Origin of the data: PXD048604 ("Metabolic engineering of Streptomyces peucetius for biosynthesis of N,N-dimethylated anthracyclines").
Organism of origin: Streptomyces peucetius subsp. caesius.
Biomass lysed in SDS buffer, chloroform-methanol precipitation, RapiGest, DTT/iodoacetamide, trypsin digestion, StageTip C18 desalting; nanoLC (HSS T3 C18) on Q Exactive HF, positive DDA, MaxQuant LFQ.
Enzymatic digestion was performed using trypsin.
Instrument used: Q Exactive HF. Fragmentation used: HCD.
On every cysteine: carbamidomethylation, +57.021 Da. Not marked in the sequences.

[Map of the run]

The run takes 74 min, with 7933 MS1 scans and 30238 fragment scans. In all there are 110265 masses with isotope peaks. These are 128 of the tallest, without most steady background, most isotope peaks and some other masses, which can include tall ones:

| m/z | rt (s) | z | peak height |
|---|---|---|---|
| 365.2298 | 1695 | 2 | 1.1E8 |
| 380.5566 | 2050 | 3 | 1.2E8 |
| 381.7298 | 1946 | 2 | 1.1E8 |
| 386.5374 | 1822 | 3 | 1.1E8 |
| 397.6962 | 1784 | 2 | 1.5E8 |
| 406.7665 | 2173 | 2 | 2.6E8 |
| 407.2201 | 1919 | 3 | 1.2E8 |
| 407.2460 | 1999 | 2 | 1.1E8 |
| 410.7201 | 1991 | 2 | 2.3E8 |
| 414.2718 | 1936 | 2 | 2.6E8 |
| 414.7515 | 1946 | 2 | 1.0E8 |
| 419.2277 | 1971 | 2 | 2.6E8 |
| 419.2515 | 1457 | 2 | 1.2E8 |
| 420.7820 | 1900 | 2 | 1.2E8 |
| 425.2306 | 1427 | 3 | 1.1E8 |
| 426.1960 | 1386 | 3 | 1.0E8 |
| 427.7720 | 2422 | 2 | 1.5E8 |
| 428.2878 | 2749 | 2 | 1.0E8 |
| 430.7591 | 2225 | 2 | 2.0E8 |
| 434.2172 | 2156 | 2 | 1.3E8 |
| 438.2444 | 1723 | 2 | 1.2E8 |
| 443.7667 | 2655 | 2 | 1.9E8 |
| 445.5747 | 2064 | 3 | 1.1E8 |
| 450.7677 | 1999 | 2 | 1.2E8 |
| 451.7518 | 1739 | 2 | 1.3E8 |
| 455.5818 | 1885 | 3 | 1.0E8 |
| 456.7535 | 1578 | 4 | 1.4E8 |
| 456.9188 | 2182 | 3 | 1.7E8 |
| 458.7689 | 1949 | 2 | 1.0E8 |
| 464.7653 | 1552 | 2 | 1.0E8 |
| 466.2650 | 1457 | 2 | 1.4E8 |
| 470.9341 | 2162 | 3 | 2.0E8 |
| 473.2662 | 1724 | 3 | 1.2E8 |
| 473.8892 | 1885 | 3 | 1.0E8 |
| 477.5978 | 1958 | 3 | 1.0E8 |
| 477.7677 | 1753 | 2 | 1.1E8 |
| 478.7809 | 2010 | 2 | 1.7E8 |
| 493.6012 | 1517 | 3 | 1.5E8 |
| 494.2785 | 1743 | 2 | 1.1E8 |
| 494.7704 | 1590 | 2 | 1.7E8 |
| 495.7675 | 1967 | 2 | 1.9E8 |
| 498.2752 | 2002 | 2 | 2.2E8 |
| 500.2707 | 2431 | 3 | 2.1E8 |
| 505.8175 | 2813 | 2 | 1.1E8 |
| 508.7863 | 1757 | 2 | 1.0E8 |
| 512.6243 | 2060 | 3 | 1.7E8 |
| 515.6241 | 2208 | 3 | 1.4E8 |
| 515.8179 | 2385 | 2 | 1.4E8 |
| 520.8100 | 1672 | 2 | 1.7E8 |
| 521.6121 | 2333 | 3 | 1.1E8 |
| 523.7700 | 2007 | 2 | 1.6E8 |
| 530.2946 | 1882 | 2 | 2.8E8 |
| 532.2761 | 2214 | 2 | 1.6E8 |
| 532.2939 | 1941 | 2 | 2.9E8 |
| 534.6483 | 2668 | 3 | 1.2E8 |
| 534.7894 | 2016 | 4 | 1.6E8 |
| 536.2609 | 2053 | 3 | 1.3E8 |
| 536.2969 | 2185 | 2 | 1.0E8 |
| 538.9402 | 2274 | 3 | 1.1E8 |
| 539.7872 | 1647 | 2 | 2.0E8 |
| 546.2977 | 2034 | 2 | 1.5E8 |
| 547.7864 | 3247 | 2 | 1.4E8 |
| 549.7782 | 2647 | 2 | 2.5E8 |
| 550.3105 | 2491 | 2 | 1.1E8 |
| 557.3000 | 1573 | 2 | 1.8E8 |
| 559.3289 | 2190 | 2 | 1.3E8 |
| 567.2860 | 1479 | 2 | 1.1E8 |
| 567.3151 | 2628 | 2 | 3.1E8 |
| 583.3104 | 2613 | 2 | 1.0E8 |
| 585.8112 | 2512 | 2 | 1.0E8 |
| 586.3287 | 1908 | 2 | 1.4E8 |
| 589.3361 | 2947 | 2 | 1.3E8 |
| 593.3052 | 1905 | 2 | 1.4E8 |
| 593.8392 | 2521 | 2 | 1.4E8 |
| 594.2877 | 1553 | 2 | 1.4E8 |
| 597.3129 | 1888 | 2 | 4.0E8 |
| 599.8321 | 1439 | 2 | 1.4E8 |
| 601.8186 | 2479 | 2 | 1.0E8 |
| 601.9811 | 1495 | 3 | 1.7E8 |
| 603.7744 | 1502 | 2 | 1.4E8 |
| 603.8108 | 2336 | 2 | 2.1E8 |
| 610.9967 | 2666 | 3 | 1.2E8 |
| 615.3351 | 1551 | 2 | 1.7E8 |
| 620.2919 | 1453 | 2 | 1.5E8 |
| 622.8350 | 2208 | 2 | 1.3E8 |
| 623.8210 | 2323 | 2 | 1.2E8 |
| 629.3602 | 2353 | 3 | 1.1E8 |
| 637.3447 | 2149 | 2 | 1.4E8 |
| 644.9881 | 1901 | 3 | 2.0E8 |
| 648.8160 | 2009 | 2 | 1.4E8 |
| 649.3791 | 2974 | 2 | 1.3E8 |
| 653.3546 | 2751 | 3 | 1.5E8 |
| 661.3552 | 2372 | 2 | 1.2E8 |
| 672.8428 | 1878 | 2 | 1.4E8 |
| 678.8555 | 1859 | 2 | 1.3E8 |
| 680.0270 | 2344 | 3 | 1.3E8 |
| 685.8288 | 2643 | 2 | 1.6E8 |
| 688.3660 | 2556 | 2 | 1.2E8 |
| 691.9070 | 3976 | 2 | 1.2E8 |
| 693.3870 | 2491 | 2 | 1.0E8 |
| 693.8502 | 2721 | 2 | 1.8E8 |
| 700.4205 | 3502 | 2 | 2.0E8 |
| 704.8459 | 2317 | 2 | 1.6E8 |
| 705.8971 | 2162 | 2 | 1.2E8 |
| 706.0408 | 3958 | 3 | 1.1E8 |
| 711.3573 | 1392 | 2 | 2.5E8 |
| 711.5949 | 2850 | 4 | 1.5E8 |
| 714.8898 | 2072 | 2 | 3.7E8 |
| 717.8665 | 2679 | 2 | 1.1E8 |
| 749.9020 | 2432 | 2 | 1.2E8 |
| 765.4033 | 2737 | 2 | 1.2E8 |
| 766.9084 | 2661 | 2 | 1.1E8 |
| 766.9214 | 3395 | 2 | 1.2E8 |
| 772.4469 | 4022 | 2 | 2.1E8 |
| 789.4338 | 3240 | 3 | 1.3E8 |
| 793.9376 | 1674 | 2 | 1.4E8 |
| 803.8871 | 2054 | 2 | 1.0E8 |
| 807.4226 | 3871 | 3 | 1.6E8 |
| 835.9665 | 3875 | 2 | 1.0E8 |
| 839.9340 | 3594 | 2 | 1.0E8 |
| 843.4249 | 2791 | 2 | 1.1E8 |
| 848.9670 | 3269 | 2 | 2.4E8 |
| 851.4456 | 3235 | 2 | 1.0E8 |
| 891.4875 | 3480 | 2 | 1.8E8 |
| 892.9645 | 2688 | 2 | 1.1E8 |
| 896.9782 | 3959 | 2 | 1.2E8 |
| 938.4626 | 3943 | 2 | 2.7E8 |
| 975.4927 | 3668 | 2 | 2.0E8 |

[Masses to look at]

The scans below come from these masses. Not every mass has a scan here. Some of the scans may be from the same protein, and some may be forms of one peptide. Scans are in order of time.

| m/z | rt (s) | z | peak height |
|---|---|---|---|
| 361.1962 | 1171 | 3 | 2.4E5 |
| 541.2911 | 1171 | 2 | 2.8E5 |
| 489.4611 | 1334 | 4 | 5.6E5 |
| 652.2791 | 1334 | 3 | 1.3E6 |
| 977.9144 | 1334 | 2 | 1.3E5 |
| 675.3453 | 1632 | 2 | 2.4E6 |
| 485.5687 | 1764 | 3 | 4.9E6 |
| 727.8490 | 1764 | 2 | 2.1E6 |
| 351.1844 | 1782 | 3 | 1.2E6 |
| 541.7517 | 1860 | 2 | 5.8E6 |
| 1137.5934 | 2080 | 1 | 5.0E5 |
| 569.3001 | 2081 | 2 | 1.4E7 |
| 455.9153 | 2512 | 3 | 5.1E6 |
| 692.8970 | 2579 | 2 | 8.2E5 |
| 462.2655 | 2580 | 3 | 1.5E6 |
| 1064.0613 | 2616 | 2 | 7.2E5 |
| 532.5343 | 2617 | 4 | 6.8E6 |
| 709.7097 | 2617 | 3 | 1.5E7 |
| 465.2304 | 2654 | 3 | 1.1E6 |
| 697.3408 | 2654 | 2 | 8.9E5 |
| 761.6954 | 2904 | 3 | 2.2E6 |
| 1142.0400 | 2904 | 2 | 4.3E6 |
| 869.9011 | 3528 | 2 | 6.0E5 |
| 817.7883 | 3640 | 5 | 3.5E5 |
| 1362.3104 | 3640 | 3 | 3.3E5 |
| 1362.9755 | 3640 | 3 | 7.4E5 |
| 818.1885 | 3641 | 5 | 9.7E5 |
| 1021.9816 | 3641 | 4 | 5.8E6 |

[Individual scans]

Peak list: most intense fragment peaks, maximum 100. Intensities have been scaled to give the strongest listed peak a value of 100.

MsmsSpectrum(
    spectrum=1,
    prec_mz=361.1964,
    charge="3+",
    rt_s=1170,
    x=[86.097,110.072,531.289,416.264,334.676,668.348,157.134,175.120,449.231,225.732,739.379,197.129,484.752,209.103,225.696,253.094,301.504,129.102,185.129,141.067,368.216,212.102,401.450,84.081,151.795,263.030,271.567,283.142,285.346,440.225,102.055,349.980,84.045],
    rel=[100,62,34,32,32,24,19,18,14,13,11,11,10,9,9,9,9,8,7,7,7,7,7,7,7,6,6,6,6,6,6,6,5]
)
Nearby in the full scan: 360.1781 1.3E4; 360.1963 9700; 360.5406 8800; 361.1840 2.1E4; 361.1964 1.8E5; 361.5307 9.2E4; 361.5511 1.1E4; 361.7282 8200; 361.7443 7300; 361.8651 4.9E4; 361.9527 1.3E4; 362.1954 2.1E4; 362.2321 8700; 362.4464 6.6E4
Identified fragments: 175.120 (y1) | 416.264 (y4) | 531.289 (y5) | 668.348 (y6) | 334.676 (y6(2+)) | 739.379 (y7) | 449.231 (y9(2+)) | 484.752 (y10(2+)) | 185.129 (b2) | 440.225 (y9-H2O(2+)) | 157.134 (a2) | 209.103 (int. AH) | 253.094 (int. HD) | 86.097 (imm(L/I)) | 110.072 (imm(H))
Sequence: LAGTAHDGIAR - confident

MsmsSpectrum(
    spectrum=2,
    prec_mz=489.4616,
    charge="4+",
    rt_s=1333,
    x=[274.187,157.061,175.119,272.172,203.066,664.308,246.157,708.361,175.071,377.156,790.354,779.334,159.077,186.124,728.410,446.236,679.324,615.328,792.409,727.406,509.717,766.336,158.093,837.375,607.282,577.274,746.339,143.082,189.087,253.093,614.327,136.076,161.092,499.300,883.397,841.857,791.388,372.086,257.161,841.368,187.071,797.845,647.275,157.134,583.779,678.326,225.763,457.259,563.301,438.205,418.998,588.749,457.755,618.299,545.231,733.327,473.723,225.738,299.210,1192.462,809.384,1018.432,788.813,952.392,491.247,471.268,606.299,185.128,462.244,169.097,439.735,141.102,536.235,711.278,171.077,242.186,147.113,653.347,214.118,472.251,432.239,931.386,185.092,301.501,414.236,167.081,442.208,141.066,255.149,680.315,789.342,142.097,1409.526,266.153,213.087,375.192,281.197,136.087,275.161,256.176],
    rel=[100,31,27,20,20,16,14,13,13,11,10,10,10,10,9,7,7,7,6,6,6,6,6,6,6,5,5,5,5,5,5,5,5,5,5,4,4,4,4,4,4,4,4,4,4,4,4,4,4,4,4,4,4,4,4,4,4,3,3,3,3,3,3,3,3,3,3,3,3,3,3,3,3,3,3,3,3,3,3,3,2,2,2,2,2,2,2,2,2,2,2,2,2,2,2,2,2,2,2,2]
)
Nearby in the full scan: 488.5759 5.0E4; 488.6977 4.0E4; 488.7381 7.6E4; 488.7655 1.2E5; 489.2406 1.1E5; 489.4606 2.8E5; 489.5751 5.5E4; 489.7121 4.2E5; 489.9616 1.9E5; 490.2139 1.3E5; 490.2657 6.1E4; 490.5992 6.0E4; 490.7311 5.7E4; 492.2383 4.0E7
Identified fragments: 175.119 (y1) | 274.187 (y2) | 446.236 (y4) | 577.274 (y5) | 664.308 (y6) | 779.334 (y7) | 733.327 (y12(2+)) | 797.845 (y13(2+)) | 841.368 (y14(2+)) | 203.066 (b2) | 588.749 (b10(2+)) | 158.093 (y1-NH3) | 256.176 (y2-H2O) | 257.161 (y2-NH3) | 789.342 (y13-NH3(2+)) | 175.071 (a2) | 136.076 (imm(Y))
Sequence: SDASEYRTEHDSMGDVR - confident

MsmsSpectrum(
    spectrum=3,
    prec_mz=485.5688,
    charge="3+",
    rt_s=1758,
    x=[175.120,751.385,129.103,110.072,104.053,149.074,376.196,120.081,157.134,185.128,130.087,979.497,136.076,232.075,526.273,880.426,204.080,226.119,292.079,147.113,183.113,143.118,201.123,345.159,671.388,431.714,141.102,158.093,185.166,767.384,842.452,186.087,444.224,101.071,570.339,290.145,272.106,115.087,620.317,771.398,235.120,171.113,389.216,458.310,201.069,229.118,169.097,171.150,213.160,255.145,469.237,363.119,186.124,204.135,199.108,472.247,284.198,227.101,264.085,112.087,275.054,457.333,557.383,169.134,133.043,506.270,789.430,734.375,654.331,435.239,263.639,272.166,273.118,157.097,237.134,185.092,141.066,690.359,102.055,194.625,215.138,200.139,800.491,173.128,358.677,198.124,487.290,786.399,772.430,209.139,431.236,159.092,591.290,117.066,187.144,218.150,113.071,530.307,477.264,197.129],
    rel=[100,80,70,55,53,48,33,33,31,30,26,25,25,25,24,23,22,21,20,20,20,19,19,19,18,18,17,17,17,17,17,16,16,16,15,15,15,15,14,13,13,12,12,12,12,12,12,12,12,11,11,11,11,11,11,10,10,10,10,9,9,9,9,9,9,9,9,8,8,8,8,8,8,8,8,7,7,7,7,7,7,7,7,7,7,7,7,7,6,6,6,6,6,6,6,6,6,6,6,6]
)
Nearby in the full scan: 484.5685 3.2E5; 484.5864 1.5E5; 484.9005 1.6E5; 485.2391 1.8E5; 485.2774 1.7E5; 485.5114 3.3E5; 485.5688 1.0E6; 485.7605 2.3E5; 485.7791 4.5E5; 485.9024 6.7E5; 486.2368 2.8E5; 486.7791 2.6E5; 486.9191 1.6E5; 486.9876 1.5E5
Identified fragments: 175.120 (y1) | 290.145 (y2) | 389.216 (y3) | 526.273 (y4) | 263.639 (y4(2+)) | 654.331 (y5) | 751.385 (y6) | 376.196 (y6(2+)) | 880.426 (y7) | 979.497 (y8) | 292.079 (b2) | 363.119 (b3) | 158.093 (y1-NH3) | 273.118 (y2-NH3) | 431.714 (y7-H2O(2+)) | 264.085 (a2) | 284.198 (int. AIV) | 345.159 (int. CAI) | 101.071 (imm(Q)) | 102.055 (imm(E)) | 104.053 (imm(M)) | 110.072 (imm(H)) | 112.087 (imm(R-NH3)) | 133.043 (imm(C(cam)))
Sequence: MCAIVEPQHVDR - confident

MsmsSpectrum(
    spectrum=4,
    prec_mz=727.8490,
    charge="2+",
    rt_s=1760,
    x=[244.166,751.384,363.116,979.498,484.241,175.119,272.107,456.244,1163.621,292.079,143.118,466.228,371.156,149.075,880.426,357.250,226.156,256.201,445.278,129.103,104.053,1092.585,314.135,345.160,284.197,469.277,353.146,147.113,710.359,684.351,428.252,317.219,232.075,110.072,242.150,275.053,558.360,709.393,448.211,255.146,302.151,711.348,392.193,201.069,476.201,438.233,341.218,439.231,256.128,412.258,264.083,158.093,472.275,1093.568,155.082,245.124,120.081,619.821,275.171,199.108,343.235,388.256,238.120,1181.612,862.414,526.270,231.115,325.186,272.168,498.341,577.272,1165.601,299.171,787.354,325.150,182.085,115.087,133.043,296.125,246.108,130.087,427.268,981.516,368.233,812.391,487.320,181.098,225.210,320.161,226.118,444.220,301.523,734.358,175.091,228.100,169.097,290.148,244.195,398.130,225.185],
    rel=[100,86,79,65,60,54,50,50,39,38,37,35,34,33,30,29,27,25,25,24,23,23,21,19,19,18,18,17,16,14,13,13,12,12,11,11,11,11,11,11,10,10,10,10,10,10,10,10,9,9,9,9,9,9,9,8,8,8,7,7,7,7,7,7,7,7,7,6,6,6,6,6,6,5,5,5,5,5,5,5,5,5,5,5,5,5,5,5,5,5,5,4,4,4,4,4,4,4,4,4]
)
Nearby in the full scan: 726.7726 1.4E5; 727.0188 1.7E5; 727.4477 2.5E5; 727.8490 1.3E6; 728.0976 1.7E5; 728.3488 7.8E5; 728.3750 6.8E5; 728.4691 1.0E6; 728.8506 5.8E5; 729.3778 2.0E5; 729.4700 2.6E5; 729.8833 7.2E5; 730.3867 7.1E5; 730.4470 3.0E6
Same neutral mass as scan 3, in a different charge state and at about the same time. Recurring here: that scan's b2, b3, y1, y2, y4, y6, y7 and y8.
Identified fragments: 175.119 (y1) | 290.148 (y2) | 526.270 (y4) | 751.384 (y6) | 880.426 (y7) | 979.498 (y8) | 1092.585 (y9) | 1163.621 (y10) | 292.079 (b2) | 363.116 (b3) | 476.201 (b4) | 158.093 (y1-NH3) | 734.358 (y6-NH3) | 862.414 (y7-H2O) | 264.083 (a2) | 284.197 (int. AIV) | 345.160 (int. CAI) | 577.272 (int. PQHVD) | 104.053 (imm(M)) | 110.072 (imm(H)) | 133.043 (imm(C(cam)))
Sequence: MCAIVEPQHVDR - confident

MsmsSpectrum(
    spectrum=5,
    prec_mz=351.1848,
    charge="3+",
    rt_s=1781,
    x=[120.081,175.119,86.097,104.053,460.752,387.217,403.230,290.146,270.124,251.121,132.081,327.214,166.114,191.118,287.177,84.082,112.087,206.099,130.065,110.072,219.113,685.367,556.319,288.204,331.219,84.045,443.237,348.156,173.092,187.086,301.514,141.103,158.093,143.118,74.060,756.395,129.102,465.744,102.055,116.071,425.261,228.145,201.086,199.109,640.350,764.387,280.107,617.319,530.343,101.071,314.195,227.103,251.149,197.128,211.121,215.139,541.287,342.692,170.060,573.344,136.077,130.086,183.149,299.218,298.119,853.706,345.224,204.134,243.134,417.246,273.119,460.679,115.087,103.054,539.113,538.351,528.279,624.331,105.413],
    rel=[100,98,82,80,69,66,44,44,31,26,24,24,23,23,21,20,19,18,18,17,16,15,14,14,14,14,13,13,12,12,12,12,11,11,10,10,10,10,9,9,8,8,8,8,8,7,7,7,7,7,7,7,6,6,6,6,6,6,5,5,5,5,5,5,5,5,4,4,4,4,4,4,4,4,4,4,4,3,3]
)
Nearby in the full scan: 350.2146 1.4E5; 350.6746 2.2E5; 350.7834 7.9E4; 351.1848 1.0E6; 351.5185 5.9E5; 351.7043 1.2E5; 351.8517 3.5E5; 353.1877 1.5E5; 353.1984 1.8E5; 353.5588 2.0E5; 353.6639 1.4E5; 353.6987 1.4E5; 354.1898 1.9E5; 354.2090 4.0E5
Identified fragments: 175.119 (y1) | 331.219 (y2) | 166.114 (y2(2+)) | 573.344 (y4) | 287.177 (y4(2+)) | 387.217 (y6(2+)) | 460.752 (y7(2+)) | 158.093 (y1-NH3) | 314.195 (y2-NH3) | 443.237 (y3-NH3) | 556.319 (y4-NH3) | 685.367 (y5-NH3) | 342.692 (y5-H2O(2+)) | 756.395 (y6-NH3) | 251.121 (a2) | 173.092 (int. AE-CO) | 191.118 (int. FA-CO) | 201.086 (int. AE) | 215.139 (int. EI-CO) | 219.113 (int. FA) | 243.134 (int. EI) | 348.156 (int. FAE) | 528.279 (int. EIER) | 84.045 (imm(E-H2O)) | 86.097 (imm(L/I)) | 102.055 (imm(E)) | 104.053 (imm(M)) | 112.087 (imm(R-NH3)) | 120.081 (imm(F))
Sequence: MFAEIERR - confident

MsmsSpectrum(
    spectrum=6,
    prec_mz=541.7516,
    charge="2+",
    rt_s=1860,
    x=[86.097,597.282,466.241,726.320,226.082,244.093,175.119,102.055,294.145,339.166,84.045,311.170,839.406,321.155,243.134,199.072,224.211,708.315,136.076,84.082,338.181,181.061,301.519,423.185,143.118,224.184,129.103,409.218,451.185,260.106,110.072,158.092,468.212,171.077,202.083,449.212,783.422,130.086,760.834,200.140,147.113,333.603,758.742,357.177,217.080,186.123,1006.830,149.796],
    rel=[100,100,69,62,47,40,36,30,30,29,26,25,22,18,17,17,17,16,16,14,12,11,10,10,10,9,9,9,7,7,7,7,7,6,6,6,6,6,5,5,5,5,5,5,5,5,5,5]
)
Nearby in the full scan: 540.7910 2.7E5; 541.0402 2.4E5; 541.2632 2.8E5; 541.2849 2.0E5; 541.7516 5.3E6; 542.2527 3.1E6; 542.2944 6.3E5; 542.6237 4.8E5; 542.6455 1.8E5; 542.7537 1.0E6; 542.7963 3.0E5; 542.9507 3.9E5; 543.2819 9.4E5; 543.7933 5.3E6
Identified fragments: 175.119 (y1) | 338.181 (y2) | 409.218 (y3) | 466.241 (y4) | 597.282 (y5) | 726.320 (y6) | 839.406 (y7) | 244.093 (b2) | 357.177 (b3) | 158.092 (y1-NH3) | 321.155 (y2-NH3) | 449.212 (y4-NH3) | 708.315 (y6-H2O) | 226.082 (b2-H2O) | 339.166 (b3-H2O) | 468.212 (b4-H2O) | 102.055 (a1) | 243.134 (int. LE) | 260.106 (int. MGA) | 84.045 (imm(E-H2O)) | 86.097 (imm(L/I)) | 136.076 (imm(Y))
Sequence: ENLEMGAYR - confident

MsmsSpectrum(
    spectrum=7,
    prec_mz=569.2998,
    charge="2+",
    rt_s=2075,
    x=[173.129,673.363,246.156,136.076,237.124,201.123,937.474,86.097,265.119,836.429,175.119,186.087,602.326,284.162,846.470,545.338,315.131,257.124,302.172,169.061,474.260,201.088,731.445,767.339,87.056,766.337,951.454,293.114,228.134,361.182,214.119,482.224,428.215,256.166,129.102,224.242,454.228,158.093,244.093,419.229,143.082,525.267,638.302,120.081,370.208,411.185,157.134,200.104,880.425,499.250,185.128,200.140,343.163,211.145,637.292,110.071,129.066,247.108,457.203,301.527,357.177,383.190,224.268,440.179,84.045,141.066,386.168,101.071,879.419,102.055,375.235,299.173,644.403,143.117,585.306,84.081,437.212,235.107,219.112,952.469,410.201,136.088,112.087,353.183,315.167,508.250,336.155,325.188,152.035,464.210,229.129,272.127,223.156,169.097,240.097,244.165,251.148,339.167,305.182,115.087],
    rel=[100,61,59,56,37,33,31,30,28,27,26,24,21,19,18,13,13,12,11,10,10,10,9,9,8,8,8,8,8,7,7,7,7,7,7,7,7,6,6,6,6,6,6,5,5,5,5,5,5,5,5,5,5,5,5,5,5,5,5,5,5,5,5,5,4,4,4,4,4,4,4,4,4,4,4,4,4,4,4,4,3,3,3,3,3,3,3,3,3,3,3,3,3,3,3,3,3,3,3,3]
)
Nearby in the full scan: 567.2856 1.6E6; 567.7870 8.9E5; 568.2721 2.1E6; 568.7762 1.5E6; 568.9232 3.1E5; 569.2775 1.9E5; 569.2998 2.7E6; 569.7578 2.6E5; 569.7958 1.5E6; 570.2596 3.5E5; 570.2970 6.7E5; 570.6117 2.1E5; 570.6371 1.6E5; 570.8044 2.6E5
Identified fragments: 175.119 (y1) | 246.156 (y2) | 361.182 (y3) | 602.326 (y5) | 673.363 (y6) | 836.429 (y7) | 937.474 (y8) | 201.123 (b2) | 302.172 (b3) | 158.093 (y1-NH3) | 229.129 (y2-NH3) | 410.201 (y7-NH3(2+)) | 284.162 (b3-H2O) | 173.129 (a2) | 200.104 (int. AQ) | 235.107 (int. YA) | 237.124 (int. TY-CO) | 247.108 (int. TY-H2O) | 265.119 (int. TY) | 336.155 (int. TYA) | 357.177 (int. QLD) | 428.215 (int. AQLD) | 84.045 (imm(Q-NH3)) | 86.097 (imm(L/I)) | 101.071 (imm(Q)) | 112.087 (imm(R-NH3)) | 136.076 (imm(Y))
Sequence: SLTYAQLDAR - confident
Likely interfering peptide: GQAIEEAFDR/2 at m/z 568.27, with 186.087 (b2) | 257.124 (b3) | 370.208 (b4) | 437.212 (y3) | 499.250 (b5) | 508.250 (y4) | 637.292 (y5) | 766.337 (y6) | 879.419 (y7)

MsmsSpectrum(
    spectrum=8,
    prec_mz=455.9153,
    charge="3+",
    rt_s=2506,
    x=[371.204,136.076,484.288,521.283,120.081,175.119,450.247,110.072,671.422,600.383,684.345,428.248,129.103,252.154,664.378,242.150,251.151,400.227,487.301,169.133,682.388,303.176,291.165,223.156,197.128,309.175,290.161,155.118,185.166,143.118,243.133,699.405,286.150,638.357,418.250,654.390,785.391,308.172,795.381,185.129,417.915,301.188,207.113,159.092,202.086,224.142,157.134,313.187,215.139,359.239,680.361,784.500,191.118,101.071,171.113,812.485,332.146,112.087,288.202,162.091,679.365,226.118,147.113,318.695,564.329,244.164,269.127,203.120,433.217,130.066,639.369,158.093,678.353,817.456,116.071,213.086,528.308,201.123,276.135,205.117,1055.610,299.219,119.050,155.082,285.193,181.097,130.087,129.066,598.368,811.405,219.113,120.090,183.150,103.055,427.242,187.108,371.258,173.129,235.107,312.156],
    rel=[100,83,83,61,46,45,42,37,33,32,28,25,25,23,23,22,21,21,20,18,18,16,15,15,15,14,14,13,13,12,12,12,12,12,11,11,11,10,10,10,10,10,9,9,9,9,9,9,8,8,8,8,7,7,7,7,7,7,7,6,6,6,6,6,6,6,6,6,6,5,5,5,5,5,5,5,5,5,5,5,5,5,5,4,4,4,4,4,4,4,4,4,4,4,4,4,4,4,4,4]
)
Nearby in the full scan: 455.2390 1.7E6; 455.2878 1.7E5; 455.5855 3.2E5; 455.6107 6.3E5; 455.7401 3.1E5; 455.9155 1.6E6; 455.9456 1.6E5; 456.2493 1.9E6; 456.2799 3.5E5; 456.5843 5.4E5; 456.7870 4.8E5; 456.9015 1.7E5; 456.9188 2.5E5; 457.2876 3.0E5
Identified fragments: 175.119 (y1) | 303.176 (y2) | 450.247 (y3) | 521.283 (y4) | 684.345 (y5) | 785.391 (y6) | 371.204 (b3) | 484.288 (b4) | 682.388 (b6) | 158.093 (y1-NH3) | 286.150 (y2-NH3) | 433.217 (y3-NH3) | 120.081 (b2-NH3(2+)) | 664.378 (b6-H2O) | 654.390 (a6) | 191.118 (int. AF-CO) | 207.113 (int. YA-CO) | 219.113 (int. AF) | 235.107 (int. YA) | 276.135 (int. FQ) | 101.071 (imm(Q)) | 112.087 (imm(R-NH3)) | 136.076 (imm(Y))
Sequence: RVDLPTYAFQR - confident
Likely interfering peptide: IPVDKIGEVIGPK/3 at m/z 455.61, with 147.113 (y1) | 244.164 (y2) | 301.188 (y3) | 699.405 (y7) | 812.485 (y8) | 1055.610 (y10)

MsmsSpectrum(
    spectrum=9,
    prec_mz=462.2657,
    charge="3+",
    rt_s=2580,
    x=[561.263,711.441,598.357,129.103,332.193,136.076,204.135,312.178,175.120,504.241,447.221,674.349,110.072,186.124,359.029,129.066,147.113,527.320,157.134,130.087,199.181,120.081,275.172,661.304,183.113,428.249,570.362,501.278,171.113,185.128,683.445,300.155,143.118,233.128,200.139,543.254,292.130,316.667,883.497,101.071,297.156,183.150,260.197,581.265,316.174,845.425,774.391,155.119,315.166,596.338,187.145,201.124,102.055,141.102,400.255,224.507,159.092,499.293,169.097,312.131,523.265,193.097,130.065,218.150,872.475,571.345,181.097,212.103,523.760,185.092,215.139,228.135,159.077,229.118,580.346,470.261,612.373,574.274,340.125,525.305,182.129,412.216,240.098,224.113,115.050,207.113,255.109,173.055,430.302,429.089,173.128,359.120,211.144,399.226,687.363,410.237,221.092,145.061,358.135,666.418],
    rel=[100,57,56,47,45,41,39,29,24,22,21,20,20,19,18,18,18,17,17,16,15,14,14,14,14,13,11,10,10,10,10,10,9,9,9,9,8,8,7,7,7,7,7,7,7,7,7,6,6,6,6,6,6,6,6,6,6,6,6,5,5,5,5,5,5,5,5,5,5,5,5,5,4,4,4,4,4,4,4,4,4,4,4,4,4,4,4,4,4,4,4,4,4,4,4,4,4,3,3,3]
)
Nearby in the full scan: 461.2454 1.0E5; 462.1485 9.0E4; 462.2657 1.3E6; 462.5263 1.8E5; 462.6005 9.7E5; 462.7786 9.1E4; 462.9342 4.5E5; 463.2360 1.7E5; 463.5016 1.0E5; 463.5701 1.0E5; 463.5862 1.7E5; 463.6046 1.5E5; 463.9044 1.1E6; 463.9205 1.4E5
Identified fragments: 147.113 (y1) | 204.135 (y2) | 275.172 (y3) | 332.193 (y4) | 447.221 (y5) | 224.113 (y5(2+)) | 504.241 (y6) | 561.263 (y7) | 674.349 (y8) | 186.124 (b2) | 315.166 (b3) | 428.249 (b4) | 527.320 (b5) | 598.357 (b6) | 711.441 (b7) | 129.103 (y1-H2O) | 130.087 (y1-NH3) | 169.097 (b2-NH3) | 297.156 (b3-H2O) | 410.237 (b4-H2O) | 580.346 (b6-H2O) | 400.255 (a4) | 570.362 (a6) | 683.445 (a7) | 101.071 (int. GA-CO) | 115.050 (int. GG) | 129.066 (int. GA) | 143.118 (int. VA-CO) | 145.061 (int. GN(deam)-CO) | 157.134 (int. AL-CO) | 171.113 (int. VA) | 173.055 (int. GN(deam)) | 185.128 (int. AL) | 228.135 (int. LGG) | 300.155 (int. GEI) | 399.226 (int. GEIV) | 102.055 (imm(E))
Sequence: KGEIVALLGGN(deam)GAGK - confident

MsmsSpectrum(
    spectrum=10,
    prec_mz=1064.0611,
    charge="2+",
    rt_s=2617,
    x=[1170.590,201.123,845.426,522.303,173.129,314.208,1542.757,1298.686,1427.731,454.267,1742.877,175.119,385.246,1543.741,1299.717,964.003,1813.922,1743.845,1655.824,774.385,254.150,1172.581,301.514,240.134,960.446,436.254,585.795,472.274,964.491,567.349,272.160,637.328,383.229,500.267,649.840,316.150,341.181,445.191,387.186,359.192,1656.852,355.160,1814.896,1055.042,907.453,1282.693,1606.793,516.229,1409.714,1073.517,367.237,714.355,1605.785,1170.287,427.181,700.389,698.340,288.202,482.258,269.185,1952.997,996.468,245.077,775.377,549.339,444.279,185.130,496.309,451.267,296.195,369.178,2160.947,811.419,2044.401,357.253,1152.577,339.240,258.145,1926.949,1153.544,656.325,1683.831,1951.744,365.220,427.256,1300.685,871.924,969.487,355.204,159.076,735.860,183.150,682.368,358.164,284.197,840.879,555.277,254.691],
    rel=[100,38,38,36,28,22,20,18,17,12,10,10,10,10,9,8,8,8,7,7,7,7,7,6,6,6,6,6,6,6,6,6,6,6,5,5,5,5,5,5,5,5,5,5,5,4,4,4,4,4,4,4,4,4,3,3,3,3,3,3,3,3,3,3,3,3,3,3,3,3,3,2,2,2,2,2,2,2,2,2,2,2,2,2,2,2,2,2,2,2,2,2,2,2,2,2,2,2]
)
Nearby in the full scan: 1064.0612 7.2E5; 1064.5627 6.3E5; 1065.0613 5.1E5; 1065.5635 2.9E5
Identified fragments: 175.119 (y1) | 288.202 (y2) | 451.267 (y3) | 522.303 (y4) | 637.328 (y5) | 774.385 (y6) | 845.426 (y7) | 960.446 (y8) | 1073.517 (y9) | 1170.590 (y10) | 585.795 (y10(2+)) | 1298.686 (y11) | 649.840 (y11(2+)) | 1427.731 (y12) | 714.355 (y12(2+)) | 1542.757 (y13) | 1655.824 (y14) | 1742.877 (y15) | 871.924 (y15(2+)) | 1813.922 (y16) | 907.453 (y16(2+)) | 964.003 (y17(2+)) | 201.123 (b2) | 314.208 (b3) | 385.246 (b4) | 472.274 (b5) | 700.389 (b7) | 1282.693 (b12) | 1605.785 (b15) | 1952.997 (b18) | 1152.577 (y10-H2O) | 1153.544 (y10-NH3) | 1409.714 (y12-H2O) | 296.195 (b3-H2O) | 367.237 (b4-H2O) | 454.267 (b5-H2O) | 567.349 (b6-H2O) | 682.368 (b7-H2O) | 811.419 (b8-H2O) | 173.129 (a2) | 444.279 (a5) | 1055.042 (parent-H2O(2+)) | 159.076 (int. AS) | 185.130 (int. IA) | 240.134 (int. EK-H2O) | 245.077 (int. DE) | 254.150 (int. IAS-H2O) | 258.145 (int. EK) | 272.160 (int. IAS) | 284.197 (int. VIA) | 316.150 (int. SLD) | 339.240 (int. KPL) | 358.164 (int. LDE) | 387.186 (int. ASLD) | 445.191 (int. SLDE) | 1606.793 (b15 M+1)
Sequence: TVIASLDEKPLDAHDAYLR - confident

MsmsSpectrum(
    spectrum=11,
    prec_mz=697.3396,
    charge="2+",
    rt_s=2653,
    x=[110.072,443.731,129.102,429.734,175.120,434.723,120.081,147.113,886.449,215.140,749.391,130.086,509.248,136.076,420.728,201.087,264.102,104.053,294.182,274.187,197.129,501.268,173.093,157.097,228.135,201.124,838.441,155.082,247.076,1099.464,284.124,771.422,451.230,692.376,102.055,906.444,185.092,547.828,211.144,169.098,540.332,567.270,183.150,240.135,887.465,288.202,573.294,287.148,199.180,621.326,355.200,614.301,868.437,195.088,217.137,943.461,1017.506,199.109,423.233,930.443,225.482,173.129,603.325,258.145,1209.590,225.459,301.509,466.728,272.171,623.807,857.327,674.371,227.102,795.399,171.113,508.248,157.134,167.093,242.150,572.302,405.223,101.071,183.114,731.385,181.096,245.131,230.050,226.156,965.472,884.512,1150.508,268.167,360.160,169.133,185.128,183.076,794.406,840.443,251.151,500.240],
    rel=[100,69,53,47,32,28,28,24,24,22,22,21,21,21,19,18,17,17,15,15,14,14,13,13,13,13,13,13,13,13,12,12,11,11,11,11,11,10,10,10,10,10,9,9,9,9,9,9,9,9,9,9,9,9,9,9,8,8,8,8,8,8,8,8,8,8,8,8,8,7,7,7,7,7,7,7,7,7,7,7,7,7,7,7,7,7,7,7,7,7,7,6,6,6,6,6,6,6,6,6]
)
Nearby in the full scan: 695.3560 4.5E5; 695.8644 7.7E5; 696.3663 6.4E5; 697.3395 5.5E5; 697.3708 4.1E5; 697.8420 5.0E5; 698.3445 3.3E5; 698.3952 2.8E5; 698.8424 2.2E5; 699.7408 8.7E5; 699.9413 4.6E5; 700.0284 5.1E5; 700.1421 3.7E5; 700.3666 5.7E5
Identified fragments: 264.102 (y2) | 943.461 (y9) | 201.087 (b2) | 451.230 (b4) | 508.248 (b5) | 621.326 (b6) | 692.376 (b7) | 749.391 (b8) | 886.449 (b9) | 443.731 (b9(2+)) | 1017.506 (b10) | 509.248 (b10(2+)) | 247.076 (y2-NH3) | 360.160 (y3-NH3) | 183.076 (b2-H2O) | 603.325 (b6-H2O) | 674.371 (b7-H2O) | 731.385 (b8-H2O) | 868.437 (b9-H2O) | 434.723 (b9-H2O(2+)) | 500.240 (b10-H2O(2+)) | 614.301 (b12-NH3(2+)) | 102.055 (a1) | 173.093 (a2) | 423.233 (a4) | 242.150 (int. GLA) | 104.053 (imm(M)) | 110.072 (imm(H))
Sequence: EALHGLAGHMINM - confident

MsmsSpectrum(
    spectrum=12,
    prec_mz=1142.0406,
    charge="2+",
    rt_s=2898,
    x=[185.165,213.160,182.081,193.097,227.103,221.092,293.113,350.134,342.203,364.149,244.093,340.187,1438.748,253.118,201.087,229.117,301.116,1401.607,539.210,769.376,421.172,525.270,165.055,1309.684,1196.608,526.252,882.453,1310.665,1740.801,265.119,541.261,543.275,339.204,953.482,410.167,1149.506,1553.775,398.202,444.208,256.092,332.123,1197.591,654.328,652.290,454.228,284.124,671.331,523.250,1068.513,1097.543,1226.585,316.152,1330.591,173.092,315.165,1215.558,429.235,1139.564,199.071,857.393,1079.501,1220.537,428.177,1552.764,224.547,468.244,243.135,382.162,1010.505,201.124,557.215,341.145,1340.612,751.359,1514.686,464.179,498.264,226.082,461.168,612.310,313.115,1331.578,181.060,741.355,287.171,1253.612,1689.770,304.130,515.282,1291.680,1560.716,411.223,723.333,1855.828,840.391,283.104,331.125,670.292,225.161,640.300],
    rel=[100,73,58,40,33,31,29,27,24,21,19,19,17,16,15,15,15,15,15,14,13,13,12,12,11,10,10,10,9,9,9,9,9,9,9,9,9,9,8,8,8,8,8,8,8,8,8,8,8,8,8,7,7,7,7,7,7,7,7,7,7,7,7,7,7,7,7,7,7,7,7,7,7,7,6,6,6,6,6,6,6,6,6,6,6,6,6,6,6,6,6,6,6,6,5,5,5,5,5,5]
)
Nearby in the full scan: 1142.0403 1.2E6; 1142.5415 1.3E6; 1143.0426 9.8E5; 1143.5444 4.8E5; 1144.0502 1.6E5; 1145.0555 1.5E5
Identified fragments: 182.081 (y1) | 253.118 (y2) | 382.162 (y3) | 1215.558 (y10) | 1330.591 (y11) | 1401.607 (y12) | 1514.686 (y13) | 1740.801 (y15) | 213.160 (b2) | 342.203 (b3) | 429.235 (b4) | 543.275 (b6) | 769.376 (b8) | 882.453 (b9) | 953.482 (b10) | 1068.513 (b11) | 1196.608 (b12) | 1309.684 (b13) | 1438.748 (b14) | 1552.764 (b15) | 364.149 (y3-H2O) | 411.223 (b4-H2O) | 468.244 (b5-H2O) | 525.270 (b6-H2O) | 751.359 (b8-H2O) | 1291.680 (b13-H2O) | 185.165 (a2) | 515.282 (a6) | 173.092 (int. EA-CO) | 193.097 (int. GY-CO) | 201.087 (int. EA) | 201.124 (int. VE-CO) | 221.092 (int. GY) | 226.082 (int. EN-H2O) | 227.103 (int. PE) | 229.117 (int. VE) | 243.135 (int. EL) | 244.093 (int. EN) | 265.119 (int. YE-CO) | 283.104 (int. NEG-H2O) | 284.124 (int. GPE) | 293.113 (int. YE) | 301.116 (int. NEG) | 315.165 (int. ADK) | 316.152 (int. VES) | 331.125 (int. ESGG) | 332.123 (int. EGY-H2O) | 340.187 (int. PEL) | 341.145 (int. GGPE) | 350.134 (int. EGY) | 421.172 (int. GYEA) | 464.179 (int. NEGY) | 526.252 (int. PELAD) | 1553.775 (b15 M+1)
Sequence: IVESGGPELADKLENEGYEAY - confident

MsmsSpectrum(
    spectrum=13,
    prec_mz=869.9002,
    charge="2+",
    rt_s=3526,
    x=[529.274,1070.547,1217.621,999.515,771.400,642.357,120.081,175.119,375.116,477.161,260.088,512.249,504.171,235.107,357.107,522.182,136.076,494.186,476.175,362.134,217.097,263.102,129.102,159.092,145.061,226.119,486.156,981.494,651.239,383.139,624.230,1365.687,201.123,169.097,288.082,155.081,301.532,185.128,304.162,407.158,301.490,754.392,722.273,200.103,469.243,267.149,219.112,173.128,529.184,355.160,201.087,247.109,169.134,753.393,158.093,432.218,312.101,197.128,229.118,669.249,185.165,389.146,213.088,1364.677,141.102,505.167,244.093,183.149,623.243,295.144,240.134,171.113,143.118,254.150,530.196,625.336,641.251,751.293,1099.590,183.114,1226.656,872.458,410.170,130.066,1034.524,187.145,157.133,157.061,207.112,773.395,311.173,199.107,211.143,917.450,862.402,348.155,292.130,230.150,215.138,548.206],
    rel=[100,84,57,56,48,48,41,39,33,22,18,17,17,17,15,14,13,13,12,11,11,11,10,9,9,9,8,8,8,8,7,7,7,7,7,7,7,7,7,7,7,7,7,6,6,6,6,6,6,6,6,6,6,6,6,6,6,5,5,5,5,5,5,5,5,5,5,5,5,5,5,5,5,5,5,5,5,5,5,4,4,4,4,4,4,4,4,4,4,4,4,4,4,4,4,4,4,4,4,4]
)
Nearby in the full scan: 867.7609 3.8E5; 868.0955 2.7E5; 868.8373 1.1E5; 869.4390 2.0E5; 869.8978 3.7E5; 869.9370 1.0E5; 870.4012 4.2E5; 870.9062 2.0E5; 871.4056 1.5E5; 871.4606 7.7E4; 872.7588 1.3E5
Identified fragments: 175.119 (y1) | 304.162 (y2) | 432.218 (y4) | 529.274 (y5) | 642.357 (y6) | 771.400 (y7) | 999.515 (y9) | 1070.547 (y10) | 1217.621 (y11) | 1364.677 (y12) | 145.061 (b2) | 260.088 (b3) | 375.116 (b4) | 522.182 (b5) | 669.249 (b6) | 158.093 (y1-NH3) | 512.249 (y5-NH3) | 625.336 (y6-NH3) | 753.393 (y7-H2O) | 981.494 (y9-H2O) | 357.107 (b4-H2O) | 504.171 (b5-H2O) | 651.239 (b6-H2O) | 722.273 (b7-H2O) | 494.186 (a5) | 155.081 (int. PG) | 183.149 (int. LP-CO) | 201.087 (int. AE) | 201.123 (int. EV-CO) | 211.143 (int. LP) | 219.112 (int. FA) | 226.119 (int. PGA) | 229.118 (int. EV) | 235.107 (int. DF-CO) | 263.102 (int. DF) | 267.149 (int. FF-CO) | 288.082 (int. GDD) | 295.144 (int. FF) | 348.155 (int. FAE) | 355.160 (int. PGAE) | 410.170 (int. DFF) | 120.081 (imm(F)) | 1365.687 (y12 M+1)
Sequence: SGDDFFAEVELPGAER - confident

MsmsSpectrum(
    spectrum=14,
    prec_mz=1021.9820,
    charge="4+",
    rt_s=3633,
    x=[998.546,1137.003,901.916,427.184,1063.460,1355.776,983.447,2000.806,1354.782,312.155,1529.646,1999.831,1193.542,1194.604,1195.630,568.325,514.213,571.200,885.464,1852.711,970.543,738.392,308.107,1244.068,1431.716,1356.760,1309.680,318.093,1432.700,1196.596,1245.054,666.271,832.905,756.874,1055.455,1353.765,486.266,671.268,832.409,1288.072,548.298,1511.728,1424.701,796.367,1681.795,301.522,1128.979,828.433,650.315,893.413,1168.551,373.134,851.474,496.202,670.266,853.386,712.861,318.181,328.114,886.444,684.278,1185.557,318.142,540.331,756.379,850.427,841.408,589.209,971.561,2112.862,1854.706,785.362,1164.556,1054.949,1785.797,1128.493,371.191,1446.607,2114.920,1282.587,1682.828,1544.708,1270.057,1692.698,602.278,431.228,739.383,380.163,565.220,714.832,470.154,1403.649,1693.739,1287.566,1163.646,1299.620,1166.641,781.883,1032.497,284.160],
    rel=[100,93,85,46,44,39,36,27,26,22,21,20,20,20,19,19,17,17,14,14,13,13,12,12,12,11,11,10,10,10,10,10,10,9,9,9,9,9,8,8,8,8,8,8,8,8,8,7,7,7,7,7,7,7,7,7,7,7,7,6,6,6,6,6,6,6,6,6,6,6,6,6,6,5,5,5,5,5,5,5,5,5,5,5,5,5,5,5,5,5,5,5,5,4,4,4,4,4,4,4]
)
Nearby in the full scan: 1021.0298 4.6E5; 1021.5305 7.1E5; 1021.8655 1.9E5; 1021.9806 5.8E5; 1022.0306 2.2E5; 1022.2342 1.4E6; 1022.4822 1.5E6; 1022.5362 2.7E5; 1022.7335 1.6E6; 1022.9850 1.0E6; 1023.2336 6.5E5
Identified fragments: 486.266 (y4) | 1185.557 (y10) | 1299.620 (y11) | 650.315 (y11(2+)) | 714.832 (y12(2+)) | 796.367 (y13(2+)) | 853.386 (y14(2+)) | 901.916 (y15(2+)) | 983.447 (y16(2+)) | 1063.460 (y17(2+)) | 1137.003 (y18(2+)) | 1193.542 (y19(2+)) | 1244.068 (y20(2+)) | 1287.566 (y21(2+)) | 318.181 (b3) | 568.325 (b5) | 828.433 (b7) | 885.464 (b8) | 998.546 (b9) | 548.298 (b10(2+)) | 1309.680 (b12) | 1424.701 (b13) | 712.861 (b13(2+)) | 1511.728 (b14) | 756.379 (b14(2+)) | 850.427 (b16(2+)) | 785.362 (y6-NH3) | 1168.551 (y10-NH3) | 1282.587 (y11-NH3) | 1785.797 (y15-NH3) | 893.413 (y15-NH3(2+)) | 1054.949 (y17-NH3(2+)) | 1128.493 (y18-NH3(2+)) | 1681.795 (b16-H2O) | 841.408 (b16-H2O(2+)) | 540.331 (a5) | 970.543 (a9) | 308.107 (int. FC) | 312.155 (int. PVD) | 318.093 (int. DDS) | 318.142 (int. PYG) | 427.184 (int. PVDD) | 431.228 (int. PYGL) | 514.213 (int. PVDDS) | 756.874 (b14(2+) M+1) | 1055.455 (y17-NH3(2+) M+1) | 1288.072 (y21(2+) M+1)
Sequence: FIGIHPYGLPVDDSSTIFCYPNYENPANTCRPDVR - confident

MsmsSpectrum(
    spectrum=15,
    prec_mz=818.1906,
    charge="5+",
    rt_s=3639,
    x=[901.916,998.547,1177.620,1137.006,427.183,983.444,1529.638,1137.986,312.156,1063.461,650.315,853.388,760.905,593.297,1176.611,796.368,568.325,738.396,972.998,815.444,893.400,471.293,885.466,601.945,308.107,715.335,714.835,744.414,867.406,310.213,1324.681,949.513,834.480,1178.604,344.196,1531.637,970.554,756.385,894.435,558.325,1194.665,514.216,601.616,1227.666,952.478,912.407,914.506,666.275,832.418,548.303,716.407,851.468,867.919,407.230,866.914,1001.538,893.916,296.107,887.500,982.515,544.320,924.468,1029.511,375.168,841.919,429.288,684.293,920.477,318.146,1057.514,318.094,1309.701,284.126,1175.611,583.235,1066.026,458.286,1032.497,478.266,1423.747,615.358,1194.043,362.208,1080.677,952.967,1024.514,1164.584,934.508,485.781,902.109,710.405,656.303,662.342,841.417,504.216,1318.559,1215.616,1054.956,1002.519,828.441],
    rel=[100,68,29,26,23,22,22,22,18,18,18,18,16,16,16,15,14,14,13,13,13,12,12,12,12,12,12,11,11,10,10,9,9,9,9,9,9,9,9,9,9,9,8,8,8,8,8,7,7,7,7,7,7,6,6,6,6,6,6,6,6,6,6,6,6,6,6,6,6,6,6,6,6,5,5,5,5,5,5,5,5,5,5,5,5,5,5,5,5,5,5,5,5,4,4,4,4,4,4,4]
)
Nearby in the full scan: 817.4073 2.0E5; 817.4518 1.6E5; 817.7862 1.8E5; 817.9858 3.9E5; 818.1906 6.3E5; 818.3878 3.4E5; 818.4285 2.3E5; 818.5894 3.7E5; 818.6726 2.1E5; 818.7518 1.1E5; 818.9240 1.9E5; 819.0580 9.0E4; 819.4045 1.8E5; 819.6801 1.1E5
Identified fragments: 593.297 (y10(2+)) | 650.315 (y11(2+)) | 714.835 (y12(2+)) | 796.368 (y13(2+)) | 853.388 (y14(2+)) | 901.916 (y15(2+)) | 601.616 (y15(3+)) | 983.444 (y16(2+)) | 1063.461 (y17(2+)) | 1137.006 (y18(2+)) | 568.325 (b5) | 828.441 (b7) | 885.466 (b8) | 998.547 (b9) | 548.303 (b10(2+)) | 1194.665 (b11) | 1309.701 (b12) | 756.385 (b14(2+)) | 893.400 (y15-NH3(2+)) | 1054.956 (y17-NH3(2+)) | 841.417 (b16-H2O(2+)) | 970.554 (a9) | 310.213 (int. LPV) | 312.156 (int. PVD) | 318.094 (int. DDS) | 318.146 (int. PYG) | 344.196 (int. TIF-H2O) | 362.208 (int. TIF) | 375.168 (int. YPN) | 427.183 (int. PVDD) | 514.216 (int. PVDDS) | 601.945 (y15(3+) M+1) | 715.335 (y12(2+) M+1) | 841.919 (b16-H2O(2+) M+1)
Sequence: FIGIHPYGLPVDDSSTIFCYPNYENPANTCRPDVR as its M+2 isotope - confident

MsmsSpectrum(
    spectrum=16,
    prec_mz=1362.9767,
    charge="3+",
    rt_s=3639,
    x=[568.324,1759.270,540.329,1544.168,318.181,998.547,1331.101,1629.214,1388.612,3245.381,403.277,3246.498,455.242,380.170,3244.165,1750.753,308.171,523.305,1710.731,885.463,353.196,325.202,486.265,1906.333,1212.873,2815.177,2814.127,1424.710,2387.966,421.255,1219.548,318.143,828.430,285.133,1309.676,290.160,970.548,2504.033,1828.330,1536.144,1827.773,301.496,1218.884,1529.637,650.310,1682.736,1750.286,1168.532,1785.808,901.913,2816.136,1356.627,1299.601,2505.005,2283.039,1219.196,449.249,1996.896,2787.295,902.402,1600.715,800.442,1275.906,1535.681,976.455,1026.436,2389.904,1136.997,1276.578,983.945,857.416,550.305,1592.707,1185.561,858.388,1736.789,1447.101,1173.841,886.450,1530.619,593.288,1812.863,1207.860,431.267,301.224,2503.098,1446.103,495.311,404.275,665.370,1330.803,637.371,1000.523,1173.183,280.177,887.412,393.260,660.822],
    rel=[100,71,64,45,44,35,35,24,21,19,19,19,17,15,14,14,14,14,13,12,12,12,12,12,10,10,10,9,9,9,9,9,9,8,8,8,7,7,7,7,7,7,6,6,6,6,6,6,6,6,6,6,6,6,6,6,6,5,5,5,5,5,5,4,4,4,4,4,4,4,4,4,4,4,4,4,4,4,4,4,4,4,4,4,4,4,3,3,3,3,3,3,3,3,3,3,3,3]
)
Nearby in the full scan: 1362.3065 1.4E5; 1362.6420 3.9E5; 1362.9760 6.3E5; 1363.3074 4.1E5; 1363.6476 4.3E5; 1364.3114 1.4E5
Identified fragments: 486.265 (y4) | 1185.561 (y10) | 593.288 (y10(2+)) | 1299.601 (y11) | 650.310 (y11(2+)) | 901.913 (y15(2+)) | 1136.997 (y18(2+)) | 1331.101 (y22(2+)) | 1388.612 (y23(2+)) | 1446.103 (y24(2+)) | 1544.168 (y26(2+)) | 1600.715 (y27(2+)) | 1629.214 (y28(2+)) | 1710.731 (y29(2+)) | 1759.270 (y30(2+)) | 1827.773 (y31(2+)) | 318.181 (b3) | 431.267 (b4) | 568.324 (b5) | 665.370 (b6) | 828.430 (b7) | 885.463 (b8) | 998.547 (b9) | 1309.676 (b12) | 1424.710 (b13) | 2283.039 (b20) | 1906.333 (b33(2+)) | 1168.532 (y10-NH3) | 1785.808 (y15-NH3) | 1535.681 (y26-NH3(2+)) | 1750.286 (y30-H2O(2+)) | 1750.753 (y30-NH3(2+)) | 550.305 (b5-H2O) | 540.329 (a5) | 800.442 (a7) | 970.548 (a9) | 1356.627 (parent-NH3(3+)) | 308.171 (int. GIH) | 318.143 (int. PYG) | 421.255 (int. IGIH)
Sequence: FIGIHPYGLPVDDSSTIFCYPNYENPANTCRPDVR as its M+2 isotope - fairly confident

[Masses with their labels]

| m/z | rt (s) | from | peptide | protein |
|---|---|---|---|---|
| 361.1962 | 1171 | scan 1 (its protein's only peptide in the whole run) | LAGTAHDGIAR | P1 family peptidase (A0ABY6II09) (rests on one peptide) |
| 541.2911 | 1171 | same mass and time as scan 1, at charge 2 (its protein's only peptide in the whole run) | LAGTAHDGIAR | P1 family peptidase (A0ABY6II09) (rests on one peptide) |
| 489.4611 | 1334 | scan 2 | SDASEYRTEHDSMGDVR | - |
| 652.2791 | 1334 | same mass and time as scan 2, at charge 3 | SDASEYRTEHDSMGDVR | - |
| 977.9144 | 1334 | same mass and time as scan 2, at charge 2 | SDASEYRTEHDSMGDVR | - |
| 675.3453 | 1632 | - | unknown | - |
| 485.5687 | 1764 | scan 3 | MCAIVEPQHVDR | - |
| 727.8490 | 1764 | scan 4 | MCAIVEPQHVDR | - |
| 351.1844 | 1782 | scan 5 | MFAEIERR | - |
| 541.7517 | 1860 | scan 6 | ENLEMGAYR | ABC transporter ATP-binding protein (A0ABY6I3J0) |
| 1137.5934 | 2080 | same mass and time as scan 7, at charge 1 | SLTYAQLDAR | - |
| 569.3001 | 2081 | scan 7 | SLTYAQLDAR | - |
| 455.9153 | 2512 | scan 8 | RVDLPTYAFQR | - |
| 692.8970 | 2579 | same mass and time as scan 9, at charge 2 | KGEIVALLGGN(deam)GAGK | ABC transporter ATP-binding protein (A0ABY6I3J0) |
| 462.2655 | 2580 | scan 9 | KGEIVALLGGN(deam)GAGK | ABC transporter ATP-binding protein (A0ABY6I3J0) |
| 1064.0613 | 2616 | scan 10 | TVIASLDEKPLDAHDAYLR | - |
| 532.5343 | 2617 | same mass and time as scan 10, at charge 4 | TVIASLDEKPLDAHDAYLR | - |
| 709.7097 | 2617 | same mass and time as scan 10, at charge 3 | TVIASLDEKPLDAHDAYLR | - |
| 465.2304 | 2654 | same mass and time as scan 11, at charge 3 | EALHGLAGHMINM | - |
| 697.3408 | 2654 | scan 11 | EALHGLAGHMINM | - |
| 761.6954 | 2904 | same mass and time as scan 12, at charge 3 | IVESGGPELADKLENEGYEAY | - |
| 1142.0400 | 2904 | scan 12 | IVESGGPELADKLENEGYEAY | - |
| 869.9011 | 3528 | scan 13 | SGDDFFAEVELPGAER | - |
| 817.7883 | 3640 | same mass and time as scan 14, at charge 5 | FIGIHPYGLPVDDSSTIFCYPNYENPANTCRPDVR | - |
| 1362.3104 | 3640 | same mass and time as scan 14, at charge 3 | FIGIHPYGLPVDDSSTIFCYPNYENPANTCRPDVR | - |
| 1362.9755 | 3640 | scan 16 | FIGIHPYGLPVDDSSTIFCYPNYENPANTCRPDVR as its M+2 isotope | - |
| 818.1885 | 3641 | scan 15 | FIGIHPYGLPVDDSSTIFCYPNYENPANTCRPDVR as its M+2 isotope | - |
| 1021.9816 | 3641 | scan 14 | FIGIHPYGLPVDDSSTIFCYPNYENPANTCRPDVR | - |

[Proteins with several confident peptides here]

- Scans 6 and 9: 2 peptides of ABC transporter ATP-binding protein (OGH68_08655, A0ABY6I3J0). These scans cover residues 46-60 and 115-123 of its 255 residues.